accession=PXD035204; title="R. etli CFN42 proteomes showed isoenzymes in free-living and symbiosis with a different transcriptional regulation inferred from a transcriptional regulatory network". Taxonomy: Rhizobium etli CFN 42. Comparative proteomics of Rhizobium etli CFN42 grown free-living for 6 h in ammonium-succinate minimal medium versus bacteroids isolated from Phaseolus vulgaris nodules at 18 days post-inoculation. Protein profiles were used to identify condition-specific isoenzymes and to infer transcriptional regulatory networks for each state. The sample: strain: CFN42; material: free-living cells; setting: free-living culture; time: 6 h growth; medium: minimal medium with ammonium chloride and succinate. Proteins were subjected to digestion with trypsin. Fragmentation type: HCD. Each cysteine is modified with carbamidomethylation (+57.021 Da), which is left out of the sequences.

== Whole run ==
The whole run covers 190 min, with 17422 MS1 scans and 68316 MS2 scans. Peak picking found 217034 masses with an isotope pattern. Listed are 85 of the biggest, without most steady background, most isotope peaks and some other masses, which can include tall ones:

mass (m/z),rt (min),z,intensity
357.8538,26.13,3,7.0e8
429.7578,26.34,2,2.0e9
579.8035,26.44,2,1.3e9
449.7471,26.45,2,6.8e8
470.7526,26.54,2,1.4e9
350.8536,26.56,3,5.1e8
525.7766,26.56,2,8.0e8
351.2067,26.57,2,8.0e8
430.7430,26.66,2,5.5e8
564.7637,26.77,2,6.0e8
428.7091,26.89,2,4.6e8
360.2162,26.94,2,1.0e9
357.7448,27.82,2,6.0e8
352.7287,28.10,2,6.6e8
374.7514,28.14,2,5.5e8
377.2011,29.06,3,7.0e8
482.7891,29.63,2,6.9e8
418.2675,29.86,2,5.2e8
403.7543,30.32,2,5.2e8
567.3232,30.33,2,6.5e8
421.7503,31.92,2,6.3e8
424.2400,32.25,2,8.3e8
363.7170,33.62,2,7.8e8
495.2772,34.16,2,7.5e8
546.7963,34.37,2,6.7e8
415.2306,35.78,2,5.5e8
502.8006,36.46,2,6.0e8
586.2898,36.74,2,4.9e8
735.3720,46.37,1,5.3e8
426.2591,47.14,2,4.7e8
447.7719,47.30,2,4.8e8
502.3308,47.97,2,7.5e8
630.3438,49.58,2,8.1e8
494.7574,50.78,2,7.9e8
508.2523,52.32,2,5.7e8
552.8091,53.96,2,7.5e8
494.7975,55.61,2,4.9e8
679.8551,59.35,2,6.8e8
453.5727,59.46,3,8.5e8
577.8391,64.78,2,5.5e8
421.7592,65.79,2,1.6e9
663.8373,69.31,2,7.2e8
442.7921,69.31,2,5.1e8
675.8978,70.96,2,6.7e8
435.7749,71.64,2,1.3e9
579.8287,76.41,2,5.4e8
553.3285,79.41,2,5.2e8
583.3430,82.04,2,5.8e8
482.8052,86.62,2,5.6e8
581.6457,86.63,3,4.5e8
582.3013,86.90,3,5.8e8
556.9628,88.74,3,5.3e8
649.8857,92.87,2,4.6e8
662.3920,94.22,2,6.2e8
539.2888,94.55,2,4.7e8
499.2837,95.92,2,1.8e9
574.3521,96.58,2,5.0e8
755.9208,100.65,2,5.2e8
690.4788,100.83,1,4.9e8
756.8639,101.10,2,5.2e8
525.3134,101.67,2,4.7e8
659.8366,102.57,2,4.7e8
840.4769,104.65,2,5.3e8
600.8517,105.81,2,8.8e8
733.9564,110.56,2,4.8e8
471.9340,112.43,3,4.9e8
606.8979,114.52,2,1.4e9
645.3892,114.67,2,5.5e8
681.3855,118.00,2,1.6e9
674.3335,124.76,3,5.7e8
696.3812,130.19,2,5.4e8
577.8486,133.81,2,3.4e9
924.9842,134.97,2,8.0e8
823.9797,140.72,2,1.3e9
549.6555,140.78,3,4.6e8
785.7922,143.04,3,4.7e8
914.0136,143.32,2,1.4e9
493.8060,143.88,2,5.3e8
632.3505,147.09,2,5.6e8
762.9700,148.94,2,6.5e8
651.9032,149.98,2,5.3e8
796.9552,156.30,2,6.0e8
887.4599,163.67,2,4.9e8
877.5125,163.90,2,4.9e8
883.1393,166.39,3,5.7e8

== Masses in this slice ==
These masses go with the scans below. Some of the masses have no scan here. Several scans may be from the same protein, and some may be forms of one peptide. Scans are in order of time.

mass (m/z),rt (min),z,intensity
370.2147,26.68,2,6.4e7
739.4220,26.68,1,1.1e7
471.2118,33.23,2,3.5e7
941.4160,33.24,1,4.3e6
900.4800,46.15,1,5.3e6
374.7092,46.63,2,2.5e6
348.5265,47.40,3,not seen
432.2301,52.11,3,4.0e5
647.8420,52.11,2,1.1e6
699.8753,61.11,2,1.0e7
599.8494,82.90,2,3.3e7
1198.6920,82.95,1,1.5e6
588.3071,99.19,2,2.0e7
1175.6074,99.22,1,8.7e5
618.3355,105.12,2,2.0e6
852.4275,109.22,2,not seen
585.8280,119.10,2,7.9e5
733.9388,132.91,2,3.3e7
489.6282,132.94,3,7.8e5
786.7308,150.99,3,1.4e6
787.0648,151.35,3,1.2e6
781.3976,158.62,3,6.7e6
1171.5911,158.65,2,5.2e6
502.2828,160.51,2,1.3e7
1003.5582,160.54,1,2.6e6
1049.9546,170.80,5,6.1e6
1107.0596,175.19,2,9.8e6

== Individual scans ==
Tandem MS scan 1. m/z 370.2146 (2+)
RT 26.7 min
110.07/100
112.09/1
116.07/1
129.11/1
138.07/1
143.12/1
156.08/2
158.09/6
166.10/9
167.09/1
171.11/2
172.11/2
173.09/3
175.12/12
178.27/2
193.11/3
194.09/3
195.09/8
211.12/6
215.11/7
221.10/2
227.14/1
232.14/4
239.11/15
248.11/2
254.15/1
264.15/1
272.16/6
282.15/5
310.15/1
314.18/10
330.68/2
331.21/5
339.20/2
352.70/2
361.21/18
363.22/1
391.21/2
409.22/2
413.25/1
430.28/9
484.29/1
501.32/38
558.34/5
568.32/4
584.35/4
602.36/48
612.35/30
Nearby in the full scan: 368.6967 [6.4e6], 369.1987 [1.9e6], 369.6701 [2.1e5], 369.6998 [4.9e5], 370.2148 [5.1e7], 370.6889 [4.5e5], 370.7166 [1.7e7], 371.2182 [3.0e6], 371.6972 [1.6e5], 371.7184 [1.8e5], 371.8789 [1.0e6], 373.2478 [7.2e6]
Sequences that fit:
1. HTAVVGR, probability 99%
Ions assigned:
110.07: imm H
112.09: imm R-NH3
143.12: internal-AV-CO
158.09: y1-NH3
171.11: internal-AV
173.09: internal-TA
175.12: y1
211.12: a2
215.11: y2-NH3
221.10: b2-H2O
232.14: y2
239.11: b2
254.15: internal-TAV-H2O
272.16: internal-TAV
310.15: b3
314.18: y3-NH3
331.21: y3
361.21: parent-H2O++
391.21: b4-H2O
409.22: b4
413.25: y4-NH3
430.28: y4
484.29: y5-NH3
501.32: y5
584.35: y6-H2O
602.36: y6

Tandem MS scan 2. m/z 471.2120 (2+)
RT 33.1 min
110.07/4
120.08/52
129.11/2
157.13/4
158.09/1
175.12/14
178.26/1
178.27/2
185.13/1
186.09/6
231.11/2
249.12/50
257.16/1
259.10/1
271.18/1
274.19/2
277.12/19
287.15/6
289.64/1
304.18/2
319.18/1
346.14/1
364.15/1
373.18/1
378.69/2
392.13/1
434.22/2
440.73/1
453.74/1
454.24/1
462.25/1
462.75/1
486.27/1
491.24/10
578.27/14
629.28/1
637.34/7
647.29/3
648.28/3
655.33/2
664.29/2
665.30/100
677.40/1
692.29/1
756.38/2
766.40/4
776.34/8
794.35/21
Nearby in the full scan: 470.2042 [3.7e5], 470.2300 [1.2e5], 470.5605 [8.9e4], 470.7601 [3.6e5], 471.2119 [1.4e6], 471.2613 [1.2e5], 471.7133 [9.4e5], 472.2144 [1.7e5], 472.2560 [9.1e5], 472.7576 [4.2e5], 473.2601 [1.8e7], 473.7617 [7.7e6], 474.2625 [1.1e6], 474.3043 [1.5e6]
Sequences that fit:
1. FESSGCVR, probability 99%
Ions assigned:
120.08: imm F
158.09: y1-NH3
175.12: y1
249.12: a2
257.16: y2-NH3
274.19: y2
277.12: b2
289.64: y5++
346.14: b3-H2O
364.15: b3
392.13: internal-SSGC
434.22: y3
491.24: y4
578.27: y5
647.29: y6-H2O
648.28: y6-NH3
665.30: y6
776.34: y7-H2O
794.35: y7

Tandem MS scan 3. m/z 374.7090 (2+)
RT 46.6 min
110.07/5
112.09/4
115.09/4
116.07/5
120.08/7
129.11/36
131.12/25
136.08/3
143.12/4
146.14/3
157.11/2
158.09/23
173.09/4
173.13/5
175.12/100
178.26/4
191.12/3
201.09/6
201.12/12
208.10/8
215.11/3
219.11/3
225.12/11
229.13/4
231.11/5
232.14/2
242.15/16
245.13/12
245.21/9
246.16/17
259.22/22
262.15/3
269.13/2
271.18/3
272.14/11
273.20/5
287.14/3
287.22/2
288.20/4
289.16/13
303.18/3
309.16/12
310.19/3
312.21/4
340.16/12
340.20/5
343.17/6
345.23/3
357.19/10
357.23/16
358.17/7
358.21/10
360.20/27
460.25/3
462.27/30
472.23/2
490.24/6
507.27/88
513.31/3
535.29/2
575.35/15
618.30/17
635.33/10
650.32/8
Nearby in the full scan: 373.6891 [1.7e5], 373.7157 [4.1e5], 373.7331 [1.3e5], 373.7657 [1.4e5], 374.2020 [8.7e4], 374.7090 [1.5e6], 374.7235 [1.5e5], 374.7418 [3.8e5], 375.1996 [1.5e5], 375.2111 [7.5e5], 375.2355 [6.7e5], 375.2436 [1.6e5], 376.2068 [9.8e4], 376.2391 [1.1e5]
Sequences that fit:
1. LQFAGGR, probability 99%
Ions assigned:
112.09: imm R-NH3
120.08: imm F
157.11: y1-H2O
158.09: y1-NH3
175.12: y1
191.12: internal-FA-CO
215.11: y2-NH3
219.11: internal-FA
225.12: b2-NH3
232.14: y2
242.15: b2
272.14: y3-NH3
289.16: y3
343.17: y4-NH3
360.20: y4
460.25: b4
490.24: y5-NH3
507.27: y5
618.30: y6-NH3
635.33: y6

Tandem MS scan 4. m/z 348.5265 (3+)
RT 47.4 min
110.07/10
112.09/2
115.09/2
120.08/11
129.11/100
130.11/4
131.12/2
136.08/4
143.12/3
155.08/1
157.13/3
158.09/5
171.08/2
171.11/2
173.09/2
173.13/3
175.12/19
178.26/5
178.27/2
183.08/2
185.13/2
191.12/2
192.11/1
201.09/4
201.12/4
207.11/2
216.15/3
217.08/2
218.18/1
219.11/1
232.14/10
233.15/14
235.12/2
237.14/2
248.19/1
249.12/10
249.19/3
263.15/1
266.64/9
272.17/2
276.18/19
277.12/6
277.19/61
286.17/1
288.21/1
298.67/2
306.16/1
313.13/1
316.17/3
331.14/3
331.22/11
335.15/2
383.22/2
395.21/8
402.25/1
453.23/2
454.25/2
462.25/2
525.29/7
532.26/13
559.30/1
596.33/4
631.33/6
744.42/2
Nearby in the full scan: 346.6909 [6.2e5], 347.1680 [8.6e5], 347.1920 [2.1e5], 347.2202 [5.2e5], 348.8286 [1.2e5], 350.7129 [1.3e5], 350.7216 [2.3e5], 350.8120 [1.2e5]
Sequences that fit:
1. VEALVHGYR, probability 98%
Ions assigned:
110.07: imm H
112.09: imm R-NH3
136.08: imm Y
158.09: y1-NH3
175.12: y1
201.12: a2
266.64: y4++
316.17: y5++
395.21: y3
532.26: y4
631.33: y5
744.42: y6

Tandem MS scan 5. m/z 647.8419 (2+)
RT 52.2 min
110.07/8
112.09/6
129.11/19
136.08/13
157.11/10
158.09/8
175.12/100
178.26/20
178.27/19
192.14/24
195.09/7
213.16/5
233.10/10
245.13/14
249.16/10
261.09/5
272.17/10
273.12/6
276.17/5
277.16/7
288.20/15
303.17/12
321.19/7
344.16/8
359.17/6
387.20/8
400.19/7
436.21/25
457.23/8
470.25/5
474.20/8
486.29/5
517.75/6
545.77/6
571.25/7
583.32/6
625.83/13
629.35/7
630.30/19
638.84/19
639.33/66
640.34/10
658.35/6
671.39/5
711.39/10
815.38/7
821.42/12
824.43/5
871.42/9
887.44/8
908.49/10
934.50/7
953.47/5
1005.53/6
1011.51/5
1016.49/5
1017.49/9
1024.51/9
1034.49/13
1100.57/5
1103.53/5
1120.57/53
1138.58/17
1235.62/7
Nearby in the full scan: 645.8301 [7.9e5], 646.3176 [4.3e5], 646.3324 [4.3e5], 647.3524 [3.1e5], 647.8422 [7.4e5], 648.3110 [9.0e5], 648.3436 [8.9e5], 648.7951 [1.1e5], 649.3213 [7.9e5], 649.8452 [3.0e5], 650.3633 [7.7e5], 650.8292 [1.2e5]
Sequences that fit:
1. RTEAVTYIADR, probability 99%
Ions assigned:
112.09: imm R-NH3
136.08: imm Y
157.11: y1-H2O
158.09: y1-NH3
175.12: y1
249.16: internal-YI-CO
273.12: y2-NH3
277.16: internal-YI
344.16: y3-NH3
387.20: b3
638.84: parent-H2O++
639.33: parent-NH3++
640.34: b6-H2O
658.35: b6
821.42: b7
908.49: y8
934.50: b8
1005.53: b9
1103.53: b10-NH3
1120.57: b10
1138.58: y10

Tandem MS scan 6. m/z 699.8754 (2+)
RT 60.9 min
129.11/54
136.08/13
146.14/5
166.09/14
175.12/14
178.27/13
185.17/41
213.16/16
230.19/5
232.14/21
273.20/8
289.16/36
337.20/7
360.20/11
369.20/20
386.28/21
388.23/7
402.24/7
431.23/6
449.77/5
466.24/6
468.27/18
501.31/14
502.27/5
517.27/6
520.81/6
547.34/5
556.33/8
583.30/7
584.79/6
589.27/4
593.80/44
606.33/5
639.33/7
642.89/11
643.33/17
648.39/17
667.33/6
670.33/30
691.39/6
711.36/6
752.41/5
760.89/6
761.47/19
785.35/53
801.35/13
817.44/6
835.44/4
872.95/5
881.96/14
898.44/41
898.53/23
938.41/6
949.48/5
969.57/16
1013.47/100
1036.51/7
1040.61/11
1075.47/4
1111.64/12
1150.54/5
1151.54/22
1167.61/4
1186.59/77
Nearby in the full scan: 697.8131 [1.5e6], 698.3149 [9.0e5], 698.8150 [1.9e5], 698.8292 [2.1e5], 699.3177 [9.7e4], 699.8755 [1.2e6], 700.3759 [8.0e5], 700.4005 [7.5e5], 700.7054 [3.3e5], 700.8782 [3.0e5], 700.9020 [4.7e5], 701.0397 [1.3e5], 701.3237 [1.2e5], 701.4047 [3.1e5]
Sequences that fit: no reliable match

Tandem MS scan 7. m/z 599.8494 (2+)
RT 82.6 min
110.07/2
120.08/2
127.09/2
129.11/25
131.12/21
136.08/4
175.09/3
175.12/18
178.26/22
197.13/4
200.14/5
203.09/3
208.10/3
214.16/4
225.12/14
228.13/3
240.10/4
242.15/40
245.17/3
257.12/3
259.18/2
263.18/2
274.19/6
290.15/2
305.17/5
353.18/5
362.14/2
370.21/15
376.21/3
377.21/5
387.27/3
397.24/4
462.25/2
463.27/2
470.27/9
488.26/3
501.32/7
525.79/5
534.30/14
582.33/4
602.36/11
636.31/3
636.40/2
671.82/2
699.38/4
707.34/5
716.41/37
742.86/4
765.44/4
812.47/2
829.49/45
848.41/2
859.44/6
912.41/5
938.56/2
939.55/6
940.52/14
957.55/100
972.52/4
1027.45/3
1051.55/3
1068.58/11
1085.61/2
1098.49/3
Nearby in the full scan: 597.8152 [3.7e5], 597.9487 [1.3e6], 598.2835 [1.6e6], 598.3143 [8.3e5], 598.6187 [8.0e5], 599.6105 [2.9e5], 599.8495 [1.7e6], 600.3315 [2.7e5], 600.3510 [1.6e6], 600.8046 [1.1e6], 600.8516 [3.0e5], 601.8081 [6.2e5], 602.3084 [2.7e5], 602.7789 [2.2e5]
Sequences that fit:
1. LQQLNTNLVR, probability 99%
Ions assigned:
175.12: y1
200.14: internal-LN-CO
214.16: a2
225.12: b2-NH3
228.13: internal-LN
242.15: b2
257.12: internal-QQ
274.19: y2
353.18: b3-NH3
370.21: b3
387.27: y3
470.27: y8-H2O++
501.32: y4
534.30: y9-H2O++
602.36: y5
699.38: y6-NH3
716.41: y6
812.47: y7-NH3
829.49: y7
939.55: y8-H2O
940.52: y8-NH3
957.55: y8
1068.58: y9-NH3
1085.61: y9

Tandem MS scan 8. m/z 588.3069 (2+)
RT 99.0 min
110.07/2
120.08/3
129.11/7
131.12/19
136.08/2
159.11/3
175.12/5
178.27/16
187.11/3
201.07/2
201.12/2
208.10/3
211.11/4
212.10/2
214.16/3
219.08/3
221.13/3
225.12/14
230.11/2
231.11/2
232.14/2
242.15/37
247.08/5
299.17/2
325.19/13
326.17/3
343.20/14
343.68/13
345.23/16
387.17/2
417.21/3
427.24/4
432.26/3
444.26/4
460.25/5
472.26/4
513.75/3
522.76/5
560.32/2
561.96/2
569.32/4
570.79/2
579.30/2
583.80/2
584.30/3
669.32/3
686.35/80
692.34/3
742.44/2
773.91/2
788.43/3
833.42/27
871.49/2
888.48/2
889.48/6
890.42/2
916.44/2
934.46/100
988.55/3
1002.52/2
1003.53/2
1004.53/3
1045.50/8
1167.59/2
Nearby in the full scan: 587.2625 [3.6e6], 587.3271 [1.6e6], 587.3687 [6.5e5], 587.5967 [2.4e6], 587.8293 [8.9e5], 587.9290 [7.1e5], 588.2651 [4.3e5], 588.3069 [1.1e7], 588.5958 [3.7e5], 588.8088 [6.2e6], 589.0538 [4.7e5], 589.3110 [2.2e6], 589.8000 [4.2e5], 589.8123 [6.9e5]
Sequences that fit:
1. LQTFPEDLGR, probability 99%
Ions assigned:
120.08: imm F
175.12: y1
212.10: internal-QT-H2O
214.16: a2
225.12: b2-NH3
230.11: internal-QT
232.14: y2
242.15: b2
325.19: b3-H2O
326.17: b3-NH3
343.20: b3
343.68: y6++
345.23: y3
417.21: y7++
460.25: y4
472.26: b4-H2O
522.76: y9-H2O++
579.30: parent-H2O++
669.32: y6-NH3
686.35: y6
833.42: y7
934.46: y8
1045.50: y9-NH3

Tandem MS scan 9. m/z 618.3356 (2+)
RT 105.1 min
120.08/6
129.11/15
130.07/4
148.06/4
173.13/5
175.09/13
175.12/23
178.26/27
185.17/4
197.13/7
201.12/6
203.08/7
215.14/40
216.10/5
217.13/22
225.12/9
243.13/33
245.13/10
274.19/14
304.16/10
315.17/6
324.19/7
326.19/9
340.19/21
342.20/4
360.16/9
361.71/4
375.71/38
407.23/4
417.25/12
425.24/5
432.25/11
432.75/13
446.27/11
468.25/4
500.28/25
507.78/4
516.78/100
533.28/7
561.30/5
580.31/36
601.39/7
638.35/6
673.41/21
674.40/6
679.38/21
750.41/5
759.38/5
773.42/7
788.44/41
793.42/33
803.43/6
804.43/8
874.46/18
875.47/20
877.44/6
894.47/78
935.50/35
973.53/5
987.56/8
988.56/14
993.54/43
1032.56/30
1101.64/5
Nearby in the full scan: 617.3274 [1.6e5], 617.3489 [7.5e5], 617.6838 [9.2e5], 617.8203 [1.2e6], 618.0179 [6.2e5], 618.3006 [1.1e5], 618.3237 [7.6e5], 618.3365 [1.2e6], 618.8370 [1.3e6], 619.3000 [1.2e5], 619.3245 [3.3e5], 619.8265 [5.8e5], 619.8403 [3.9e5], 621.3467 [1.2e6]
Sequences that fit:
1. ELVTNVYLER, probability 99%
Ions assigned:
175.12: y1
215.14: a2
225.12: b2-H2O
243.13: b2
304.16: y2
315.17: internal-VTN
324.19: b3-H2O
340.19: y5++
342.20: b3
417.25: y3
425.24: b4-H2O
580.31: y4
638.35: b6-H2O
679.38: y5
793.42: y6
877.44: y7-NH3
894.47: y7
993.54: y8

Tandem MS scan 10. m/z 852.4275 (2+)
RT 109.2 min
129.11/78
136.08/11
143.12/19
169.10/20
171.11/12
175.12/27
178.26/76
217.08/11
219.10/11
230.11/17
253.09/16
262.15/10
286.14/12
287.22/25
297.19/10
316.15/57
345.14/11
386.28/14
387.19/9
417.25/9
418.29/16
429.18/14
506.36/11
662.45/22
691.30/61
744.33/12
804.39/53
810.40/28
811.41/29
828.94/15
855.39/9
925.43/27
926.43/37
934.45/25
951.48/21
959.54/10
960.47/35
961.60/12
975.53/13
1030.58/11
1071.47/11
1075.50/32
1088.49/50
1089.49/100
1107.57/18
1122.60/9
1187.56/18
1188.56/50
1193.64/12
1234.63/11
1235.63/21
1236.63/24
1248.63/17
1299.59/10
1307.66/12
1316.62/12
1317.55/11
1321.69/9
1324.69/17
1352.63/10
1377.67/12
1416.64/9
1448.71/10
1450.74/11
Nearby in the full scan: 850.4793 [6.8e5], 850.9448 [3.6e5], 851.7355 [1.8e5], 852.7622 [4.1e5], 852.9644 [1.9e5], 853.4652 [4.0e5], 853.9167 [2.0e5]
Sequences that fit:
1. PFETGRSWGGARPER at M+1, probability 25%
2. DHEQYAGTLDALAAAR at M+2, probability 5%
Ions assigned (first sequence):
175.12: y1
1075.50: b10

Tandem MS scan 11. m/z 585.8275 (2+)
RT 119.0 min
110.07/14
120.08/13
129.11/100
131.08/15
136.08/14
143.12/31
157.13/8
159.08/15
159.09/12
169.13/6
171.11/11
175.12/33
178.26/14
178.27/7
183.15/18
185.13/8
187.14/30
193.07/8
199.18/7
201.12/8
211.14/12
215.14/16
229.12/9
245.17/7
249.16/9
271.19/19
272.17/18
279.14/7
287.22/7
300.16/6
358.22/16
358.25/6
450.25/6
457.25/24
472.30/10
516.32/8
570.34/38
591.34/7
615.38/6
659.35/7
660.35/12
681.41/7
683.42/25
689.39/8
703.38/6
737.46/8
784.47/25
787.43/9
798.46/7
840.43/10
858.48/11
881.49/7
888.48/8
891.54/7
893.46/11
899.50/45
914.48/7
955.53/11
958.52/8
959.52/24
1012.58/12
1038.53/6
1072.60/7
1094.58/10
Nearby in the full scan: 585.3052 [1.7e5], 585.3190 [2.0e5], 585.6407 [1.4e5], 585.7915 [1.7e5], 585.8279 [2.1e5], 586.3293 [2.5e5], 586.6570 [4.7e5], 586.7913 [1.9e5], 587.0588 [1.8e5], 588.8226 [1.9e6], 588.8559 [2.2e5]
Sequences that fit:
1. SALDTLINAPR, probability 99%
Ions assigned:
131.08: a2
159.08: b2
175.12: y1
272.17: y2
300.16: internal-ALD
457.25: y4
570.34: y5
683.42: y6
784.47: y7
899.50: b9
1012.58: y9

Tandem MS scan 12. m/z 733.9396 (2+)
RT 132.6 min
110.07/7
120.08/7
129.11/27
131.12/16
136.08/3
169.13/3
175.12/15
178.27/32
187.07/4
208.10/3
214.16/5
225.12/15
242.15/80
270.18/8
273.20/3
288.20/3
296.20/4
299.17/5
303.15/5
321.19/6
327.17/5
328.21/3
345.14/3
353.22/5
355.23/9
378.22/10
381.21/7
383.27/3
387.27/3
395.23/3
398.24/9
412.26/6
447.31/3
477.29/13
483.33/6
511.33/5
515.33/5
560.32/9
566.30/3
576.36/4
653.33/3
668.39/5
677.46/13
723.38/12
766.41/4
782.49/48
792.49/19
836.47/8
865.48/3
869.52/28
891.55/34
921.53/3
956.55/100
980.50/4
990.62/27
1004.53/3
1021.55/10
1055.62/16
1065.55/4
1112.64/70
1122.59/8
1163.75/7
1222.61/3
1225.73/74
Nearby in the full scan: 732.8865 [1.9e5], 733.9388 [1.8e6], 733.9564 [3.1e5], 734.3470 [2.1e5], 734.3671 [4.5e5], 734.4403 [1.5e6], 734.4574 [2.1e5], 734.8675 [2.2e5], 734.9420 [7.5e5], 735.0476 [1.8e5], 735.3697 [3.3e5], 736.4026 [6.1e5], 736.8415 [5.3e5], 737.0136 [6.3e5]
Sequences that fit:
1. LQLGVSSPAVQVLR, probability 99%
Ions assigned:
175.12: y1
214.16: a2
225.12: b2-NH3
242.15: b2
270.18: internal-LGV
288.20: y2
299.17: internal-QLG
355.23: b3
387.27: y3
395.23: b4-NH3
398.24: internal-QLGV
412.26: b4
483.33: a5
511.33: b5
515.33: y4
668.39: y13-H2O++
782.49: y7
869.52: y8
956.55: y9
1055.62: y10
1112.64: y11
1225.73: y12

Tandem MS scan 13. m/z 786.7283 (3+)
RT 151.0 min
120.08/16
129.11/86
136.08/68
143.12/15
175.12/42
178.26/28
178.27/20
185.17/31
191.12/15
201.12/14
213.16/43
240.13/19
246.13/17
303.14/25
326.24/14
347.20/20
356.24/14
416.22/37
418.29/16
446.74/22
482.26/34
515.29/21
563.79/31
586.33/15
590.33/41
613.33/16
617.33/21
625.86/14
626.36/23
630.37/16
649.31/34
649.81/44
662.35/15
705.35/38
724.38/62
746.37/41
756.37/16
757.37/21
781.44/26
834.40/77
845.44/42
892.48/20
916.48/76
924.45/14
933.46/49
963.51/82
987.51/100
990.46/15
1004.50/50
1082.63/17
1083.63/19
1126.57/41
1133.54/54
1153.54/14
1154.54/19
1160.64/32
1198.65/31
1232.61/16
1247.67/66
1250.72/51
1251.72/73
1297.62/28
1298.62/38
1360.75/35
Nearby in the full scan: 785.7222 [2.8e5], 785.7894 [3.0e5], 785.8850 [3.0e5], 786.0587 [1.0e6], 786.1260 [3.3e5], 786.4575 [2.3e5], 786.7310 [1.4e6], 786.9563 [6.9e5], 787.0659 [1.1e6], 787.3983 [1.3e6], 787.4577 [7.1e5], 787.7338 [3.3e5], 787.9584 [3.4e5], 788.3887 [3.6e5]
Sequences that fit:
1. HLM[+15.9949]VNIPAAYVEAVEDGSVATR, probability 99%
Ions assigned:
136.08: imm Y
175.12: y1
240.13: internal-PAA
347.20: y3
446.74: b8++
482.26: b9++
515.29: y5-H2O
563.79: b10++
590.33: y6
613.33: b11++
705.35: y7
724.38: b6
834.40: y8
892.48: b8
933.46: y9
963.51: b9
1004.50: y10
1126.57: b10
1133.54: y11
1232.61: y12

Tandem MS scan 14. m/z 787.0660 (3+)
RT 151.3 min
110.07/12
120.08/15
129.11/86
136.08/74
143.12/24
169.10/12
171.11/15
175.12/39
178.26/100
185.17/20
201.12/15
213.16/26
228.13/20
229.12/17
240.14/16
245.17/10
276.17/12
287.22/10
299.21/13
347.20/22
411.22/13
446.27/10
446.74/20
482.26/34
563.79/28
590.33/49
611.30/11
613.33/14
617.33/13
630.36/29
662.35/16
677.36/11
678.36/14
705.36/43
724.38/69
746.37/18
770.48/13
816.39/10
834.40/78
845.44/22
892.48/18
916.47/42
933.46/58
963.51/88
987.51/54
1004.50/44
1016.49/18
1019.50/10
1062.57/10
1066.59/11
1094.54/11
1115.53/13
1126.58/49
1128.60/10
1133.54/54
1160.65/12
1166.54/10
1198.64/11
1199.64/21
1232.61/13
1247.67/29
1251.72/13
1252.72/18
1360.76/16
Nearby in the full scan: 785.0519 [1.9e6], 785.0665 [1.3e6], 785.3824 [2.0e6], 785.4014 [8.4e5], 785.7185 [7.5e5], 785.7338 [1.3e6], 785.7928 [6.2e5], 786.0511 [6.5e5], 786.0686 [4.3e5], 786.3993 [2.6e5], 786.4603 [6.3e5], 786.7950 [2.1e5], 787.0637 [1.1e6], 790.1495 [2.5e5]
Sequences that fit:
1. HLM[+15.9949]VNIPAAYVEAVEDGSVATR at M+1, probability 99%
Ions assigned:
110.07: imm H
136.08: imm Y
143.12: internal-AV-CO
169.10: internal-PA
171.11: internal-AV
175.12: y1
201.12: internal-VE-CO
228.13: internal-NI
229.12: internal-VE
240.14: internal-PAA
276.17: y2
347.20: y3
411.22: b7++
446.27: y4
446.74: b8++
482.26: b9++
563.79: b10++
590.33: y6
611.30: b5
613.33: b11++
705.36: y7
724.38: b6
816.39: y8-H2O
834.40: y8
892.48: b8
933.46: y9
963.51: b9
1004.50: y10
1115.53: y11-H2O
1126.58: b10
1133.54: y11
1232.61: y12

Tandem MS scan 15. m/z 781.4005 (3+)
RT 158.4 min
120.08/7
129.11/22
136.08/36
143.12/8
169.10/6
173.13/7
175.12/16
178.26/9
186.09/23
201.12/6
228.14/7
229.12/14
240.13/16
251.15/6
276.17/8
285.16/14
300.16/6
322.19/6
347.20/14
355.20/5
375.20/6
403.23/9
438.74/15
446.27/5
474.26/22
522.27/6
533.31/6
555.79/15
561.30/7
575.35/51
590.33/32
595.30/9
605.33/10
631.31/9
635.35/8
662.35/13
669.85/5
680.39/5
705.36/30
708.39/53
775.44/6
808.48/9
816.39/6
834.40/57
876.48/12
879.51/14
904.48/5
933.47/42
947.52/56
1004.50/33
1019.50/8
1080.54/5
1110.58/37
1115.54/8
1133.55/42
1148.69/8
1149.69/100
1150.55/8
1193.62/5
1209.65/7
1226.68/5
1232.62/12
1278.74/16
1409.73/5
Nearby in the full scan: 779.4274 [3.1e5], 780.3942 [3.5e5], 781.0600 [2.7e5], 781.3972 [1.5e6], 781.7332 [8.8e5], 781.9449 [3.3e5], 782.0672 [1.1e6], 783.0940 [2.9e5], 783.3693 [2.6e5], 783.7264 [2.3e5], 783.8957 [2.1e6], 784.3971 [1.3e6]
Against scan 13, this peptide measures about 15.98 Da lighter. The peaks in common include that scan's y3, y6, y7, y8, y9, y10, y11 and y12. Moved by the same mass, divided by the ion's charge: scan 13's b6 to 708.39, b8 to 876.48, b8++ to 438.74, b9 to 947.52, b9++ to 474.26.
Sequences that fit:
1. HLMVNIPAAYVEAVEDGSVATR, probability 99%
Ions assigned:
136.08: imm Y
169.10: internal-PA
175.12: y1
201.12: internal-VE-CO
228.14: internal-NI
229.12: internal-VE
240.13: internal-PAA
251.15: b2
276.17: y2
300.16: internal-VEA
347.20: y3
403.23: b7++
438.74: b8++
446.27: y4
474.26: b9++
533.31: y5
555.79: b10++
590.33: y6
595.30: b5
605.33: b11++
631.31: internal-PAAYVE
669.85: b12++
680.39: a6
705.36: y7
708.39: b6
816.39: y8-H2O
834.40: y8
876.48: b8
933.47: y9
947.52: b9
1004.50: y10
1110.58: b10
1115.54: y11-H2O
1133.55: y11
1209.65: b11
1232.62: y12
1409.73: b13

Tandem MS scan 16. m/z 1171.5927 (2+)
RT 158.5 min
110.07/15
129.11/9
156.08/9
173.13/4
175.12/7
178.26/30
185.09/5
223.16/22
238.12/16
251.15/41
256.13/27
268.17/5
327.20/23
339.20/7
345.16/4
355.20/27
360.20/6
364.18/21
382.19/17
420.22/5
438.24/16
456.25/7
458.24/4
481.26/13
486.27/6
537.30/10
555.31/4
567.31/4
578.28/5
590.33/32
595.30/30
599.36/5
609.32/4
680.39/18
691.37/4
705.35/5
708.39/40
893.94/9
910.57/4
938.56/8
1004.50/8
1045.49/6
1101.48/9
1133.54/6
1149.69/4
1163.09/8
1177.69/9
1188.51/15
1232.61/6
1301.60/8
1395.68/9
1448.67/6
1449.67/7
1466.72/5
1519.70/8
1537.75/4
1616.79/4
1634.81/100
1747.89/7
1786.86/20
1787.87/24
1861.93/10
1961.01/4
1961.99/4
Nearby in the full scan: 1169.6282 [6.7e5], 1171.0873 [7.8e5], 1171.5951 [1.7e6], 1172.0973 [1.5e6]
Same neutral mass as scan 15, in a different charge state and at about the same time. Shared peaks include that scan's b5, b6, y1, y6, y7, y10, y11 and y12.
Sequences that fit:
1. HLMVNIPAAYVEAVEDGSVATR, probability 99%
Ions assigned:
110.07: imm H
175.12: y1
223.16: a2
251.15: b2
327.20: internal-VNI
345.16: internal-MVN
364.18: b3-H2O
382.19: b3
458.24: internal-LMVN
481.26: b4
567.31: a5
578.28: b5-NH3
590.33: y6
595.30: b5
680.39: a6
691.37: b6-NH3
705.35: y7
708.39: b6
1004.50: y10
1133.54: y11
1163.09: parent-NH3++
1232.61: y12
1395.68: y13
1466.72: y14
1537.75: y15
1616.79: y16-H2O
1634.81: y16
1747.89: y17
1861.93: y18
1961.01: y19

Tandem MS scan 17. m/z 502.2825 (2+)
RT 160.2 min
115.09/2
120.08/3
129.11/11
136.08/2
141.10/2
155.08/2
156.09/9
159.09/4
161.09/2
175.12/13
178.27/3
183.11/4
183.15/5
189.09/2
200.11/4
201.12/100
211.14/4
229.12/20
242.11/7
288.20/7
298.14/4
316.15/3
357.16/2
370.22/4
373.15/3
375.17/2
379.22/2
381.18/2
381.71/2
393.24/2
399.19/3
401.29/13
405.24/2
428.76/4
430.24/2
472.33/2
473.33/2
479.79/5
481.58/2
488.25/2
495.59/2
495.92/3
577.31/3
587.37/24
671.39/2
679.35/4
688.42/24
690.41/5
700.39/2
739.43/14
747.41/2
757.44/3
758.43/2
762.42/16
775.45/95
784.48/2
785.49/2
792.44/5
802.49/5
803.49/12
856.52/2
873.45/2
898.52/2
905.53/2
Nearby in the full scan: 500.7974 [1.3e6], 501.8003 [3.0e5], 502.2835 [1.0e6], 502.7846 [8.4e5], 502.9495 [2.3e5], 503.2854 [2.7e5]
Sequences that fit:
1. DLSTWLLR, probability 99%
Ions assigned:
159.09: imm W
161.09: internal-ST-CO
175.12: y1
189.09: internal-ST
201.12: a2
229.12: b2
288.20: y2
298.14: b3-H2O
316.15: b3
357.16: internal-STW-H2O
375.17: internal-STW
379.22: y6-H2O++
399.19: b4-H2O
401.29: y3
488.25: internal-LSTW
587.37: y4
671.39: y5-NH3
688.42: y5
757.44: y6-H2O
775.45: y6

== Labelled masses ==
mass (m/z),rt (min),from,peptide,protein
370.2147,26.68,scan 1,HTAVVGR,Peptidoglycan binding protein (Involved in cell wall degradation) (Q2KA26)
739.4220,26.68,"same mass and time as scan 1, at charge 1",HTAVVGR,Peptidoglycan binding protein (Involved in cell wall degradation) (Q2KA26)
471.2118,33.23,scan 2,FESSGCVR,Peptidoglycan binding protein (Involved in cell wall degradation) (Q2KA26)
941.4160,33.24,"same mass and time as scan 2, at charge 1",FESSGCVR,Peptidoglycan binding protein (Involved in cell wall degradation) (Q2KA26)
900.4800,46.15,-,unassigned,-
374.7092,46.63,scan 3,LQFAGGR,chaC
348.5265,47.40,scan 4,VEALVHGYR,chaC
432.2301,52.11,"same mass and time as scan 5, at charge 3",RTEAVTYIADR,chaC
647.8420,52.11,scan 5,RTEAVTYIADR,chaC
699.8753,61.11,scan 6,unassigned,-
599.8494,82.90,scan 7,LQQLNTNLVR,Peptidoglycan binding protein (Involved in cell wall degradation) (Q2KA26)
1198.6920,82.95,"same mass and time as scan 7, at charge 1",LQQLNTNLVR,Peptidoglycan binding protein (Involved in cell wall degradation) (Q2KA26)
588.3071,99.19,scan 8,LQTFPEDLGR,Peptidoglycan binding protein (Involved in cell wall degradation) (Q2KA26)
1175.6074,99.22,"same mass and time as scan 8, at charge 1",LQTFPEDLGR,Peptidoglycan binding protein (Involved in cell wall degradation) (Q2KA26)
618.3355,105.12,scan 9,ELVTNVYLER,chaC
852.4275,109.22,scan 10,PFETGRSWGGARPER at M+1 (only a guess),-
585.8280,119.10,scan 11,SALDTLINAPR,Peptidoglycan binding protein (Involved in cell wall degradation) (Q2KA26)
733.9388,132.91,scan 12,LQLGVSSPAVQVLR,Peptidoglycan binding protein (Involved in cell wall degradation) (Q2KA26)
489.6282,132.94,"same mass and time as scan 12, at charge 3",LQLGVSSPAVQVLR,Peptidoglycan binding protein (Involved in cell wall degradation) (Q2KA26)
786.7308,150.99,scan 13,HLM[+15.9949]VNIPAAYVEAVEDGSVATR,Peptidoglycan binding protein (Involved in cell wall degradation) (Q2KA26)
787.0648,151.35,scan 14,HLM[+15.9949]VNIPAAYVEAVEDGSVATR at M+1,Peptidoglycan binding protein (Involved in cell wall degradation) (Q2KA26)
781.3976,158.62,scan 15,HLMVNIPAAYVEAVEDGSVATR,Peptidoglycan binding protein (Involved in cell wall degradation) (Q2KA26)
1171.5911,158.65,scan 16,HLMVNIPAAYVEAVEDGSVATR,Peptidoglycan binding protein (Involved in cell wall degradation) (Q2KA26)
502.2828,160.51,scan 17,DLSTWLLR,Peptidoglycan binding protein (Involved in cell wall degradation) (Q2KA26)
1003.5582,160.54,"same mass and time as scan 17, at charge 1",DLSTWLLR,Peptidoglycan binding protein (Involved in cell wall degradation) (Q2KA26)
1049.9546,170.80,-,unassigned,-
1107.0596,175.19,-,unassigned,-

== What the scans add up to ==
- Scans 1, 2, 7, 8, 11, 12, 13, 14, 15, 16 and 17: 8 peptides of Peptidoglycan binding protein (Involved in cell wall degradation) (RHE_CH01507, Q2KA26). These scans cover residues 35-45, 106-119, 177-196, 198-226, 340-347 and 353-360 of its 433 residues.
- Scans 3, 4, 5 and 9: 4 peptides of glutathione-specific gamma-glutamylcyclotransferase (chaC, Q2K3N2). These scans cover residues 37-45, 97-106 and 110-127 of its 189 residues.